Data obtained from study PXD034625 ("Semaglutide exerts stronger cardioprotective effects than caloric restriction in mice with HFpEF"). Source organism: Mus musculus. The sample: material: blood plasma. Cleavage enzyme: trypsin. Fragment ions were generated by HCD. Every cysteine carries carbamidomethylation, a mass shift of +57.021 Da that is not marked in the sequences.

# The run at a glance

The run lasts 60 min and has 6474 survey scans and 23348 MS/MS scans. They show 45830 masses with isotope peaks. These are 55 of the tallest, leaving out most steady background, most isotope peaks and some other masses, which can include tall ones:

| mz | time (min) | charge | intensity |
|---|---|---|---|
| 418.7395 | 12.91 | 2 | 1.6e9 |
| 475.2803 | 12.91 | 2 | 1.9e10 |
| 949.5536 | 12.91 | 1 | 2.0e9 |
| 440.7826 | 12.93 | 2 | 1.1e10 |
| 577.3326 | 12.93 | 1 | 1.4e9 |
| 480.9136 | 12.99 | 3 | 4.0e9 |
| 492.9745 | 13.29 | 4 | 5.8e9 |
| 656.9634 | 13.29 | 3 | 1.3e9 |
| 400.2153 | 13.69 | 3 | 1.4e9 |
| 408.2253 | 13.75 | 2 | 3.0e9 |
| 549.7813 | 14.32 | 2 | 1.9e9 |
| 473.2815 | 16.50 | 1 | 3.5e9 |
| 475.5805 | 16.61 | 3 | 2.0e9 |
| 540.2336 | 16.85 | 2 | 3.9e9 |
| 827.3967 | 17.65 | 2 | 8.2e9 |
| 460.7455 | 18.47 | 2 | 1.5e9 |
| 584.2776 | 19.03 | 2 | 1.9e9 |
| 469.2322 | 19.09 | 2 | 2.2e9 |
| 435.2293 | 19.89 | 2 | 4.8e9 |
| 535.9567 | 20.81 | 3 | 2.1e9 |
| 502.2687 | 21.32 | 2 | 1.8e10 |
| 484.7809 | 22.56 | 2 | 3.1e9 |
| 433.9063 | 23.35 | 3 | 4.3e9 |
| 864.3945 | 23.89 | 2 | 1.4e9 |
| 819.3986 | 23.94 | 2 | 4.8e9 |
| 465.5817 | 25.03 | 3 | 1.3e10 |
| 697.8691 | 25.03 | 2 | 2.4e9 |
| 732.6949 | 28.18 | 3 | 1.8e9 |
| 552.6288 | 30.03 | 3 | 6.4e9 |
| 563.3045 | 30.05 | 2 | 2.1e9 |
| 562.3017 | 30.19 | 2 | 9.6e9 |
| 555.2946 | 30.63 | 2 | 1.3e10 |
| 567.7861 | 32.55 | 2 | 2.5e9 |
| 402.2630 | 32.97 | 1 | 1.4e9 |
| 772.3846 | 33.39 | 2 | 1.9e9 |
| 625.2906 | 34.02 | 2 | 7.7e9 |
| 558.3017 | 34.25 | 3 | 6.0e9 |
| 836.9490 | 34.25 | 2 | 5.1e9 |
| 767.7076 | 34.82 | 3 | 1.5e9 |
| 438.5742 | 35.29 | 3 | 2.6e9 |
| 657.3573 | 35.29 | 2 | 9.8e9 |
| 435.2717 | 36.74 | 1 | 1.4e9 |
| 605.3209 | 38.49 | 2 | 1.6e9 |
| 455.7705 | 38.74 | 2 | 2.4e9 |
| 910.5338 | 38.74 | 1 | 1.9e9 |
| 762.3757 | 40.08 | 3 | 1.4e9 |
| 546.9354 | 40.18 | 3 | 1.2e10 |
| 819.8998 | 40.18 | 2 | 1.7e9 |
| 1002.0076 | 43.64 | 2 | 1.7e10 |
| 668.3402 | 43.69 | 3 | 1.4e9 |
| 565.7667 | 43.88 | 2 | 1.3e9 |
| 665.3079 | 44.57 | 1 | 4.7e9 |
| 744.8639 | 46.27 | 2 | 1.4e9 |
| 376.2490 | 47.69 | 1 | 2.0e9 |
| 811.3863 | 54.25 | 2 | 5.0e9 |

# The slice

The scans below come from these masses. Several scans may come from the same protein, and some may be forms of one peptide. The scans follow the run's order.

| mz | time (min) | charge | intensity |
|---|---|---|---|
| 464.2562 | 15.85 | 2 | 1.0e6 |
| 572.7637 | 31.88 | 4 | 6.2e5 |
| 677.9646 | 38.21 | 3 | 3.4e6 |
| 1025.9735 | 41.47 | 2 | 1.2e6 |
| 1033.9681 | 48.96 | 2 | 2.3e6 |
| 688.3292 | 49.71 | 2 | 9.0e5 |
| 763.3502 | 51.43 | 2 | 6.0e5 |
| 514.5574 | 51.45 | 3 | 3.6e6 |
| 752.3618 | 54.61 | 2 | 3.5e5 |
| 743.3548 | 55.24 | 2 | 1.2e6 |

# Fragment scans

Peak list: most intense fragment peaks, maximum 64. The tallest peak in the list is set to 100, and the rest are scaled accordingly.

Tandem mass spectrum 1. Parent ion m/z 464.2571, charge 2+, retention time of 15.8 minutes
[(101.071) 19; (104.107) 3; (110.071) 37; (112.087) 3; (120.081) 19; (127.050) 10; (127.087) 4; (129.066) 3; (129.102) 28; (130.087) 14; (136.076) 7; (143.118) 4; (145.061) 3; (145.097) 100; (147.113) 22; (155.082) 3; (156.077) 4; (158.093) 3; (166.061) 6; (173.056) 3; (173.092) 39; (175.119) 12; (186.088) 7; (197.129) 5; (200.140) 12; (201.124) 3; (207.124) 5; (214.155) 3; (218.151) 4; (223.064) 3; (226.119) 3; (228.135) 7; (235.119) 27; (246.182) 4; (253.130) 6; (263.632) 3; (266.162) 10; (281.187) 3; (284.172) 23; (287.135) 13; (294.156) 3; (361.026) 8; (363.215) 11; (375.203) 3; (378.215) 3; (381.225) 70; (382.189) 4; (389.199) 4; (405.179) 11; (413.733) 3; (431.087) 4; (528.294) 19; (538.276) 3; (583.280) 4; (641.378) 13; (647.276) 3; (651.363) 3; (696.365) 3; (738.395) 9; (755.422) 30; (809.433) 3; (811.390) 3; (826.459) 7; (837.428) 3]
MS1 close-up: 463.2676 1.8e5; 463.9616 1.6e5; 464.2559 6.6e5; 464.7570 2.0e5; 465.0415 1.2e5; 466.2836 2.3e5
What it could be:
1) TANLFPHK (firm, 99%)
Fragment assignments: 110.071 = imm. H; 120.081 = imm. F; 129.102 = y1-H2O; 130.087 = y1-NH3; 145.097 = a2; 147.113 = y1; 155.082 = b2-H2O; 158.093 = AN-CO internal; 173.092 = b2; 186.088 = AN internal; 200.140 = NL-CO internal; 207.124 = PH-CO internal; 228.135 = NL internal; 235.119 = PH internal; 266.162 = y2-H2O; 284.172 = y2; 287.135 = b3; 363.215 = y3-H2O; 375.203 = NLF internal; 378.215 = y6(2+); 381.225 = y3; 382.189 = FPH internal; 413.733 = y7(2+); 528.294 = y4; 641.378 = y5; 738.395 = y6-NH3; 755.422 = y6; 809.433 = y7-NH3; 826.459 = y7

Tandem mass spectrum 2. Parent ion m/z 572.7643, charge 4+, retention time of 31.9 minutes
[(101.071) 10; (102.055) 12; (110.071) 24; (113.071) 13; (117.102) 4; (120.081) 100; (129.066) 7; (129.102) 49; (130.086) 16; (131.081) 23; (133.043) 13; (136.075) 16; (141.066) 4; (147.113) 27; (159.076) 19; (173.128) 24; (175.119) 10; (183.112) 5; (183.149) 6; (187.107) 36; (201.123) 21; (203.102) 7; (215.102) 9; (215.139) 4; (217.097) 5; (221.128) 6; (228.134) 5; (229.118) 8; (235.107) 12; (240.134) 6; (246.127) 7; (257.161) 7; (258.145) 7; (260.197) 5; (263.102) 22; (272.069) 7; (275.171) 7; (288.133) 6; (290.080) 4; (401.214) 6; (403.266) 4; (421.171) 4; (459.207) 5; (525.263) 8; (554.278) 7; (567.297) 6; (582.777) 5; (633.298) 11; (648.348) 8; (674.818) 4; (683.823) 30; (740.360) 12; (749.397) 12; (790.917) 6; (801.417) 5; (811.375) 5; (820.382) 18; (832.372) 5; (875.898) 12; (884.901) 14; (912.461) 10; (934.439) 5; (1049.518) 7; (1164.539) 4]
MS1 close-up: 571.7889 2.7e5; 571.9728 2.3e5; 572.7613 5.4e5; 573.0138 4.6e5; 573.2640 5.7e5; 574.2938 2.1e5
What it could be:
1) GTFDVECLTTDHYTGGMKQK (firm, 99%)
Fragment assignments: 101.071 = imm. Q; 102.055 = imm. E; 110.071 = imm. H; 120.081 = imm. F; 129.102 = y1-H2O; 130.086 = y1-NH3; 131.081 = a2; 133.043 = imm. C(cam); 136.075 = imm. Y; 141.066 = b2-H2O; 147.113 = y1; 159.076 = b2; 187.107 = DV-CO internal; 201.123 = VE-CO internal; 203.102 = TT internal; 215.102 = DV internal; 215.139 = LT internal; 229.118 = VE internal; 235.107 = FD-CO internal; 257.161 = y2-H2O; 258.145 = y2-NH3; 263.102 = FD internal; 272.069 = EC-H2O internal; 275.171 = y2; 288.133 = b3-H2O; 290.080 = EC internal; 403.266 = y3; 421.171 = b4; 525.263 = y9(2+); 582.777 = y10(2+); 633.298 = y11(2+); 648.348 = y6; 674.818 = y12-H2O(2+); 683.823 = y12(2+); 740.360 = y13(2+); 749.397 = y7; 811.375 = y14-H2O(2+); 820.382 = y14(2+); 875.898 = y15-H2O(2+); 884.901 = y15(2+); 912.461 = y8; 934.439 = y16(2+); 1049.518 = y9; 1164.539 = y10

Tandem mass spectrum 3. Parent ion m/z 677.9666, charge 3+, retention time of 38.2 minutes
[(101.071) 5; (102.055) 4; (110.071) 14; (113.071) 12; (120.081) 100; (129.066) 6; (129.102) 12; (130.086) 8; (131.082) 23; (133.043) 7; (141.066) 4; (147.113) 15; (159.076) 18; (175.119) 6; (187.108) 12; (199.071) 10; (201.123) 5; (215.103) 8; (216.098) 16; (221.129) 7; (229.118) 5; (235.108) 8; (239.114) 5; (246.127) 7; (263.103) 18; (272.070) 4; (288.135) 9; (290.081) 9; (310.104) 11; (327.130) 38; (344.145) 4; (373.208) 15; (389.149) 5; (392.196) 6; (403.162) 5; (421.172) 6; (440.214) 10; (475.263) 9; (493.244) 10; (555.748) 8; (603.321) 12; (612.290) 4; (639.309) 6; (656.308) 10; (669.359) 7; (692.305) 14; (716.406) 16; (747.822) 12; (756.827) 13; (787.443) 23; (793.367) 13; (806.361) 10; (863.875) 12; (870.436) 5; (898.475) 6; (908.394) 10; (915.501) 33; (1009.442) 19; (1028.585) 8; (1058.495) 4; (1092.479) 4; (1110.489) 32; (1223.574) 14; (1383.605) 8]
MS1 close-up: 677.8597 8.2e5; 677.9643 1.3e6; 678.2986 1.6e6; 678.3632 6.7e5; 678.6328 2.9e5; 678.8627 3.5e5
Compared with scan 2, the neutral mass is about 256.15 Da lighter. The peaks in common include that scan's b2, b4 and y1. Shifted by that mass: scan 2's y6 to 392.196 (y4 here), y7 to 493.244 (y5 here), y8 to 656.308 (y6 here), y9 to 793.367 (y7 here), y10 to 908.394 (y8 here).
What it could be:
1) GTFDVECLTTDHYTGGMK (firm, 99%)
Fragment assignments: 102.055 = imm. E; 110.071 = imm. H; 120.081 = imm. F; 129.102 = y1-H2O; 130.086 = y1-NH3; 131.082 = a2; 133.043 = imm. C(cam); 141.066 = b2-H2O; 147.113 = y1; 159.076 = b2; 187.108 = DV-CO internal; 201.123 = VE-CO internal; 215.103 = DV internal; 216.098 = TGG internal; 229.118 = VE internal; 235.108 = FD-CO internal; 263.103 = FD internal; 272.070 = EC-H2O internal; 288.135 = b3-H2O; 290.081 = EC internal; 344.145 = DVE internal; 389.149 = VEC internal; 392.196 = y4; 403.162 = b4-H2O; 421.172 = b4; 493.244 = y5; 555.748 = y10(2+); 612.290 = y11(2+); 656.308 = y6; 692.305 = y12(2+); 747.822 = y13-H2O(2+); 756.827 = y13(2+); 793.367 = y7; 806.361 = y14(2+); 863.875 = y15(2+); 908.394 = y8; 1009.442 = y9; 1092.479 = y10-H2O; 1110.489 = y10; 1223.574 = y11; 1383.605 = y12

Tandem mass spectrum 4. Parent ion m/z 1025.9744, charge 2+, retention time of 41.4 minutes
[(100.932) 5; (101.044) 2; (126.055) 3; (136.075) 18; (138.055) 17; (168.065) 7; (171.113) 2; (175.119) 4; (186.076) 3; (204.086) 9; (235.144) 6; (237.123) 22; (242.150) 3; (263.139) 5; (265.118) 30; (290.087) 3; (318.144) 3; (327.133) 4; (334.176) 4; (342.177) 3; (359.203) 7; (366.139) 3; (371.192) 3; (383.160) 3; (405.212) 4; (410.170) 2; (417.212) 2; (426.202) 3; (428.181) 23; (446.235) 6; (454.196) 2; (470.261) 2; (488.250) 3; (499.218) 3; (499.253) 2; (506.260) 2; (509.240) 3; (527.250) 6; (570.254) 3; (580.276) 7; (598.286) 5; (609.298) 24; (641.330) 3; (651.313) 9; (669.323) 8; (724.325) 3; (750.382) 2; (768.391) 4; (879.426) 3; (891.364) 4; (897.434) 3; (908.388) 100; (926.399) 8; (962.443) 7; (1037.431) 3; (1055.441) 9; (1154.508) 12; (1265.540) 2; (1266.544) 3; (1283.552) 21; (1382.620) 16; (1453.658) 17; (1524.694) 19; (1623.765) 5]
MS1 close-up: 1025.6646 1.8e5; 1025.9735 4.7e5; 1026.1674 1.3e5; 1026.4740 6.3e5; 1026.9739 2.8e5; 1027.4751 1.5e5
What it could be:
1) TYYVAAVEVEW(ox)DYSPSR (good, 90%)
Fragment assignments: 136.075 = imm. Y; 171.113 = VA internal; 175.119 = y1; 235.144 = YV-CO internal; 237.123 = a2; 242.150 = VAA internal; 263.139 = YV internal; 265.118 = b2; 327.133 = YY internal; 334.176 = YVA internal; 342.177 = y3-NH3; 359.203 = y3; 371.192 = AAVE internal; 405.212 = YVAA internal; 410.170 = b3-H2O; 426.202 = YYV internal; 428.181 = b3; 446.235 = y4; 499.253 = a4; 509.240 = b4-H2O; 527.250 = b4; 580.276 = b5-H2O; 598.286 = b5; 609.298 = y5; 641.330 = a6; 651.313 = b6-H2O; 669.323 = b6; 724.325 = y6; 750.382 = b7-H2O; 768.391 = b7; 879.426 = b8-H2O; 897.434 = b8; 908.388 = y7-H2O; 926.399 = y7; 1037.431 = y8-H2O; 1055.441 = y8; 1154.508 = y9; 1265.540 = y10-H2O; 1266.544 = y10-H2O+i; 1283.552 = y10; 1382.620 = y11; 1453.658 = y12; 1524.694 = y13; 1623.765 = y14

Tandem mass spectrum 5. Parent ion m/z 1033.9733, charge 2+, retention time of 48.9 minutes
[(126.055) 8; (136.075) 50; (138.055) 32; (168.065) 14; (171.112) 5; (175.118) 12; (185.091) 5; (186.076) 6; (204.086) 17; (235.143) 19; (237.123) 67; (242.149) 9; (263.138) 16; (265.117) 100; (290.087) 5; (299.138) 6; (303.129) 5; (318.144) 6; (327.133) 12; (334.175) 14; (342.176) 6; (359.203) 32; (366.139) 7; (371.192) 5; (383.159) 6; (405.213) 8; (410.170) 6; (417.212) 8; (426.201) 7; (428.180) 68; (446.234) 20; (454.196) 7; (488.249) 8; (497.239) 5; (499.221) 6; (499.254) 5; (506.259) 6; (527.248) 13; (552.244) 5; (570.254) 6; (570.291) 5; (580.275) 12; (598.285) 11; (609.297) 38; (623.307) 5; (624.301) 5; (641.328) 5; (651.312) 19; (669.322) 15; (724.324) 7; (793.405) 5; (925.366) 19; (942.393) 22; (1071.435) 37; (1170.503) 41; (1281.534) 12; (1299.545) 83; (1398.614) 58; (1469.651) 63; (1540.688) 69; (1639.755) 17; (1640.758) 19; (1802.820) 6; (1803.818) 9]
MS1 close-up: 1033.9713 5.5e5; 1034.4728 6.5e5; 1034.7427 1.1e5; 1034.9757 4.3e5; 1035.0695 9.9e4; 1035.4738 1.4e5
Relative to scan 4, the neutral mass is about 16.00 Da heavier. Recurring here: scan 4's b4, b5, b6, y1, y3, y4, y5 and y6. Shifted by that mass: scan 4's y7 to 942.393, y8 to 1071.435, y9 to 1170.503, y10 to 1299.545, y11 to 1398.614.
What it could be:
1) TYYVAAVEVEW(diox)DYSPSR (good, 90%)
Fragment assignments: 136.075 = imm. Y; 171.112 = VA internal; 175.118 = y1; 185.091 = SP internal; 235.143 = YV-CO internal; 237.123 = a2; 242.149 = VAA internal; 263.138 = YV internal; 265.117 = b2; 299.138 = YY-CO internal; 327.133 = YY internal; 334.175 = YVA internal; 342.176 = y3-NH3; 359.203 = y3; 371.192 = AAVE internal; 405.213 = YVAA internal; 410.170 = b3-H2O; 426.201 = YYV internal; 428.180 = b3; 446.234 = y4; 497.239 = YYVA internal; 499.254 = a4; 527.248 = b4; 570.291 = a5; 580.275 = b5-H2O; 598.285 = b5; 609.297 = y5; 641.328 = a6; 651.312 = b6-H2O; 669.322 = b6; 724.324 = y6; 925.366 = y7-NH3; 942.393 = y7; 1071.435 = y8; 1170.503 = y9; 1281.534 = y10-H2O; 1299.545 = y10; 1398.614 = y11; 1469.651 = y12; 1540.688 = y13; 1639.755 = y14; 1640.758 = y14+i; 1802.820 = y15; 1803.818 = y15+i

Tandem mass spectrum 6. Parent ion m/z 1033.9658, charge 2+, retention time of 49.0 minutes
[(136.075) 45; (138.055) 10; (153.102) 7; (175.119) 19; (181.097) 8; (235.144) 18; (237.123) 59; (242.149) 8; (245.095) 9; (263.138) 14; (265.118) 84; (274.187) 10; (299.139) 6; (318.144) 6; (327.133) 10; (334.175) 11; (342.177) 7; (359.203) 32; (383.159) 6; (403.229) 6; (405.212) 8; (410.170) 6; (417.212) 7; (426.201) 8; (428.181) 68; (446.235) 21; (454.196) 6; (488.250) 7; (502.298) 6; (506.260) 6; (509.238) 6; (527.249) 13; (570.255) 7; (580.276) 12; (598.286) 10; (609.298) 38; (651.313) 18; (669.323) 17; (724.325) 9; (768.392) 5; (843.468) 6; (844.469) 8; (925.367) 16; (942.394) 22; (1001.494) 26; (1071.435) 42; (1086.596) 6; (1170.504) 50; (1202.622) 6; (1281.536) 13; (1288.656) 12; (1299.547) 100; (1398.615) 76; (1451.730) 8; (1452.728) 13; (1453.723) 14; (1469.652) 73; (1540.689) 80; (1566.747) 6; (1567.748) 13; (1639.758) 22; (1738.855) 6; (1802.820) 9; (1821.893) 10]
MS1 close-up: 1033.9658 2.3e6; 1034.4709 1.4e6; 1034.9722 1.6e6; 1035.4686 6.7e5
The same precursor as scan 5 and at about the same time. Shared peaks include scan 5's y8, y9, y10, y11, y12, y13, y14 and y15.
What it could be:
1) TYYVAAVEVEW(diox)DYSPSR (good, 90%)
Fragment assignments: 136.075 = imm. Y; 175.119 = y1; 235.144 = YV-CO internal; 237.123 = a2; 242.149 = VAA internal; 263.138 = YV internal; 265.118 = b2; 299.139 = YY-CO internal; 327.133 = YY internal; 334.175 = YVA internal; 342.177 = y3-NH3; 359.203 = y3; 405.212 = YVAA internal; 410.170 = b3-H2O; 426.201 = YYV internal; 428.181 = b3; 446.235 = y4; 509.238 = b4-H2O; 527.249 = b4; 580.276 = b5-H2O; 598.286 = b5; 609.298 = y5; 651.313 = b6-H2O; 669.323 = b6; 724.325 = y6; 768.392 = b7; 925.367 = y7-NH3; 942.394 = y7; 1071.435 = y8; 1170.504 = y9; 1281.536 = y10-H2O; 1299.547 = y10; 1398.615 = y11; 1469.652 = y12; 1540.689 = y13; 1639.758 = y14; 1802.820 = y15

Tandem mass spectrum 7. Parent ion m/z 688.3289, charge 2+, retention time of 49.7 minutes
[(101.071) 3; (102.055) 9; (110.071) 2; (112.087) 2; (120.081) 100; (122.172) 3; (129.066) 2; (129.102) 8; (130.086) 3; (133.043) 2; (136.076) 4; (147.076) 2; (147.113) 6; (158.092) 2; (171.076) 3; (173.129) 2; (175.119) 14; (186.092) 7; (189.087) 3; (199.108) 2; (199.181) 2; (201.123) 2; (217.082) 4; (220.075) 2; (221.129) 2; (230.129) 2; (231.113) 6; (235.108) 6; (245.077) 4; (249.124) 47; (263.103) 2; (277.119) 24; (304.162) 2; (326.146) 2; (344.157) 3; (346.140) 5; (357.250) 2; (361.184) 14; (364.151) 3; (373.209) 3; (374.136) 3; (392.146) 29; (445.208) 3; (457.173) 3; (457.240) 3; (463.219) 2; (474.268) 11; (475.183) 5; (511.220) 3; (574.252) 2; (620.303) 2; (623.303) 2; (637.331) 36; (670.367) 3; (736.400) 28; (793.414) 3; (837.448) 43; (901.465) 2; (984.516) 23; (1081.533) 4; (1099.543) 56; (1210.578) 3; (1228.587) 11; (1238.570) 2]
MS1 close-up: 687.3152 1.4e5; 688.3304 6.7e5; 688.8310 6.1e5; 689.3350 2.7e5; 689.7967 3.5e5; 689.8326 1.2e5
What it could be:
1) FEDFTVYLGER (firm, 99%)
Fragment assignments: 102.055 = imm. E; 112.087 = imm. R-NH3; 120.081 = imm. F; 136.076 = imm. Y; 158.092 = y1-NH3; 173.129 = TV-CO internal; 175.119 = y1; 201.123 = TV internal; 217.082 = ED-CO internal; 235.108 = DF-CO internal; 245.077 = ED internal; 249.124 = a2; 263.103 = DF internal; 277.119 = b2; 304.162 = y2; 344.157 = y3-NH3; 361.184 = y3; 364.151 = a3; 374.136 = b3-H2O; 392.146 = b3; 457.240 = y4-NH3; 463.219 = DFTV internal; 474.268 = y4; 620.303 = y5-NH3; 637.331 = y5; 736.400 = y6; 837.448 = y7; 984.516 = y8; 1081.533 = y9-H2O; 1099.543 = y9; 1210.578 = y10-H2O; 1228.587 = y10

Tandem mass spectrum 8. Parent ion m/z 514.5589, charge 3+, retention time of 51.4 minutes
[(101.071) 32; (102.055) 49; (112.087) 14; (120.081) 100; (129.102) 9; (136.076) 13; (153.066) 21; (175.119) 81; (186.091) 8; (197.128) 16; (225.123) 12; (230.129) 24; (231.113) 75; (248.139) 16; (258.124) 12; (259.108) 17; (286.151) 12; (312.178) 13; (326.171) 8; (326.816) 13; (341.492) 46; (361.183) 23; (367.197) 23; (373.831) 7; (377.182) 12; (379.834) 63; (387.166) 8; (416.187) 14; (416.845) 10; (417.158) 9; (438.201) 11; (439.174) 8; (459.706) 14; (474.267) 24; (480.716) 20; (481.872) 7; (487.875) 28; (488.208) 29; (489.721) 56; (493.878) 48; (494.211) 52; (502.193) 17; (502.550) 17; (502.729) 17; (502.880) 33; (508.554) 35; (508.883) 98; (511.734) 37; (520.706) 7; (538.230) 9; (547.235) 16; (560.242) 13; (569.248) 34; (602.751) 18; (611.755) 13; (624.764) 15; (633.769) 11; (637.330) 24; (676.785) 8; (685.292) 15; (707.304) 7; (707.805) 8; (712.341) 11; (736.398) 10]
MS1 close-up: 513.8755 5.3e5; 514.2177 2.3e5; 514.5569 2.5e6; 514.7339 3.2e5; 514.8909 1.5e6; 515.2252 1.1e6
What it could be: not identified

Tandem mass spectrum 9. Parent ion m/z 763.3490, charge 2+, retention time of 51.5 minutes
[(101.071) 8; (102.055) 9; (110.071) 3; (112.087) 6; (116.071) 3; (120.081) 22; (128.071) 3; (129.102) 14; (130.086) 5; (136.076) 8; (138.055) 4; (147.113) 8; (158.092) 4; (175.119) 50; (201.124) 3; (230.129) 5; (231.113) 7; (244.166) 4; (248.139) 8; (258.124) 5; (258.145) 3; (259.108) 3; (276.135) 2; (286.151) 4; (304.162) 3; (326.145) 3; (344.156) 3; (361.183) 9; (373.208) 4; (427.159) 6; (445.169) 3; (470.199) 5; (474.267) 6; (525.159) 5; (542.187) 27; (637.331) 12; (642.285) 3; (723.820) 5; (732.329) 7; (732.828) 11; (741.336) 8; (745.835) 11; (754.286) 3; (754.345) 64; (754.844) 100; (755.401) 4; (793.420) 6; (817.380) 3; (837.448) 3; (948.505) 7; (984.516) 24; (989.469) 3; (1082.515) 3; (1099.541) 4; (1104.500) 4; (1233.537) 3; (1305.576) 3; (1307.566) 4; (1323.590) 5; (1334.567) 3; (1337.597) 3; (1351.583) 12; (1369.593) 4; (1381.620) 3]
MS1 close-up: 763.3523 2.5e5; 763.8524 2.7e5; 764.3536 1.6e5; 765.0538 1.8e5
Relative to scan 7, this peptide measures about 150.04 Da heavier. Shared peaks include scan 7's y1, y2, y3, y4, y5, y7, y8 and y9. Shifted by that mass: that scan's b2 to 427.159 (b3 here), b3 to 542.187 (b4 here).
What it could be:
1) QFEDFTVYLGER and a sodium ion in place of a proton (+21.982 Da), position not fixed by the fragments (good, 90%)
Fragment assignments: 101.071 = a1; 102.055 = imm. E; 112.087 = imm. R-NH3; 120.081 = imm. F; 136.076 = imm. Y; 158.092 = y1-NH3; 175.119 = y1; 201.124 = TV internal; 248.139 = a2; 258.124 = b2-H2O; 259.108 = b2-NH3; 276.135 = b2; 286.151 = y2-H2O; 304.162 = y2; 344.156 = y3-NH3; 361.183 = y3; 427.159 = b3; 474.267 = y4; 525.159 = b4-NH3; 542.187 = b4; 637.331 = y5; 754.345 = precursor-H2O(2+); 754.844 = precursor-NH3(2+); 837.448 = y7; 984.516 = y8; 1082.515 = y9-NH3; 1099.541 = y9; 1233.537 = y10-NH3; 1323.590 = a11; 1334.567 = b11-NH3; 1351.583 = b11

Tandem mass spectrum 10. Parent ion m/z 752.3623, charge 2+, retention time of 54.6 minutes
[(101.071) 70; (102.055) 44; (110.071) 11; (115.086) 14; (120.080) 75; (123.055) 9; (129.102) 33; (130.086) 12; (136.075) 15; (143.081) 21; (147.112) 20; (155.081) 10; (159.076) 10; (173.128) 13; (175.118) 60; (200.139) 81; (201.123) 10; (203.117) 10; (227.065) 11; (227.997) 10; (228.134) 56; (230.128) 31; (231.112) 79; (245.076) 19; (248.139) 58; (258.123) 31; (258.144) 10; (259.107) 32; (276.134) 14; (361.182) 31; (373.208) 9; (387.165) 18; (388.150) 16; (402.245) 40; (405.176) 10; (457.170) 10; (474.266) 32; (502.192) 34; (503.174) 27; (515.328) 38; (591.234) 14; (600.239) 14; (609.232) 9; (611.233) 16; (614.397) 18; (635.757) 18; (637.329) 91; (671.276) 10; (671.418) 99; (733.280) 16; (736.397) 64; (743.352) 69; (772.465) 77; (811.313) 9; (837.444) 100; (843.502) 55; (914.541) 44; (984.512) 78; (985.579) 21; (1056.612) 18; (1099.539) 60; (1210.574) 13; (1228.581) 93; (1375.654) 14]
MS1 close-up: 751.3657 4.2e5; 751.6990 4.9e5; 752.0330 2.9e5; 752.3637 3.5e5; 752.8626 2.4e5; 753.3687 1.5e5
Compared with scan 9, this peptide measures about 21.97 Da lighter. The peaks in common include scan 9's b2, y1, y3, y4, y5, y7, y8 and y9. Shifted by that mass: scan 9's b3 to 405.176.
What it could be:
1) QFEDFTVYLGER (firm, 99%)
Fragment assignments: 101.071 = a1; 102.055 = imm. E; 120.080 = imm. F; 136.075 = imm. Y; 173.128 = TV-CO internal; 175.118 = y1; 201.123 = TV internal; 227.065 = ED-H2O internal; 245.076 = ED internal; 248.139 = a2; 258.123 = b2-H2O; 259.107 = b2-NH3; 276.134 = b2; 361.182 = y3; 387.165 = b3-H2O; 388.150 = b3-NH3; 405.176 = b3; 474.266 = y4; 502.192 = b4-H2O; 503.174 = b4-NH3; 637.329 = y5; 736.397 = y6; 743.352 = precursor-H2O(2+); 837.444 = y7; 984.512 = y8; 1099.539 = y9; 1210.574 = y10-H2O; 1228.581 = y10; 1375.654 = y11

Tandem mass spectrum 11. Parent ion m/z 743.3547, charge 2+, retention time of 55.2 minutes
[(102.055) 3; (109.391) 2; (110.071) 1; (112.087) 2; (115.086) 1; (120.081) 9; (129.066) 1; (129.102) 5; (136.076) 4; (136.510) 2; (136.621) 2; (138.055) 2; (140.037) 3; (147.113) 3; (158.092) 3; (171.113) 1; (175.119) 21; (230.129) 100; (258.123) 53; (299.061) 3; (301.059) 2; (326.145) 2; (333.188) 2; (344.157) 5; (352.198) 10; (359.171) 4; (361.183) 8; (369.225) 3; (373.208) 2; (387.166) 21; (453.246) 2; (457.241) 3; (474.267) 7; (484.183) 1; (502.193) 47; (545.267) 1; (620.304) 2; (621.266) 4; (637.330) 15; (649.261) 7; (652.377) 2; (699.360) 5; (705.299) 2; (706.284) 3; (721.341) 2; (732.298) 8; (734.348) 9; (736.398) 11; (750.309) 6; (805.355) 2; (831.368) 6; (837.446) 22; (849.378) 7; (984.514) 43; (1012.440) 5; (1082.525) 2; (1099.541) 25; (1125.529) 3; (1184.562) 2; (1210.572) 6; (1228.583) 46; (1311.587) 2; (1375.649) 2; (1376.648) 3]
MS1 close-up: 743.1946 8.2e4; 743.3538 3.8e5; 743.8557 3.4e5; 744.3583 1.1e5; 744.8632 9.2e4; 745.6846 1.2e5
What it could be: not identified

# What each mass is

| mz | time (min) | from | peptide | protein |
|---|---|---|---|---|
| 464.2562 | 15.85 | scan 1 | TANLFPHK | Cp |
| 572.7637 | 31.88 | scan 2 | GTFDVECLTTDHYTGGMKQK | Cp |
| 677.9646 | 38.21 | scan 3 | GTFDVECLTTDHYTGGMK | Cp |
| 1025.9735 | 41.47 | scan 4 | TYYVAAVEVEW(ox)DYSPSR | Cp |
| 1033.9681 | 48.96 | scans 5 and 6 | TYYVAAVEVEW(diox)DYSPSR | Cp |
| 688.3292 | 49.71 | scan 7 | FEDFTVYLGER | Cp |
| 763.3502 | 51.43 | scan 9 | QFEDFTVYLGER with a sodium ion in place of a proton (+21.982 Da); the site is not settled | Cp |
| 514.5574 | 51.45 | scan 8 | no label | - |
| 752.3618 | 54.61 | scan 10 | QFEDFTVYLGER | Cp |
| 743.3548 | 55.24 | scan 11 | no label | - |

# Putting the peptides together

- Scans 1, 2, 3, 4, 5, 6, 7, 9 and 10: 6 peptides of Ceruloplasmin (Cp, Q61147). These scans cover residues 669-676, 688-707 and 716-744 of its 1061 residues.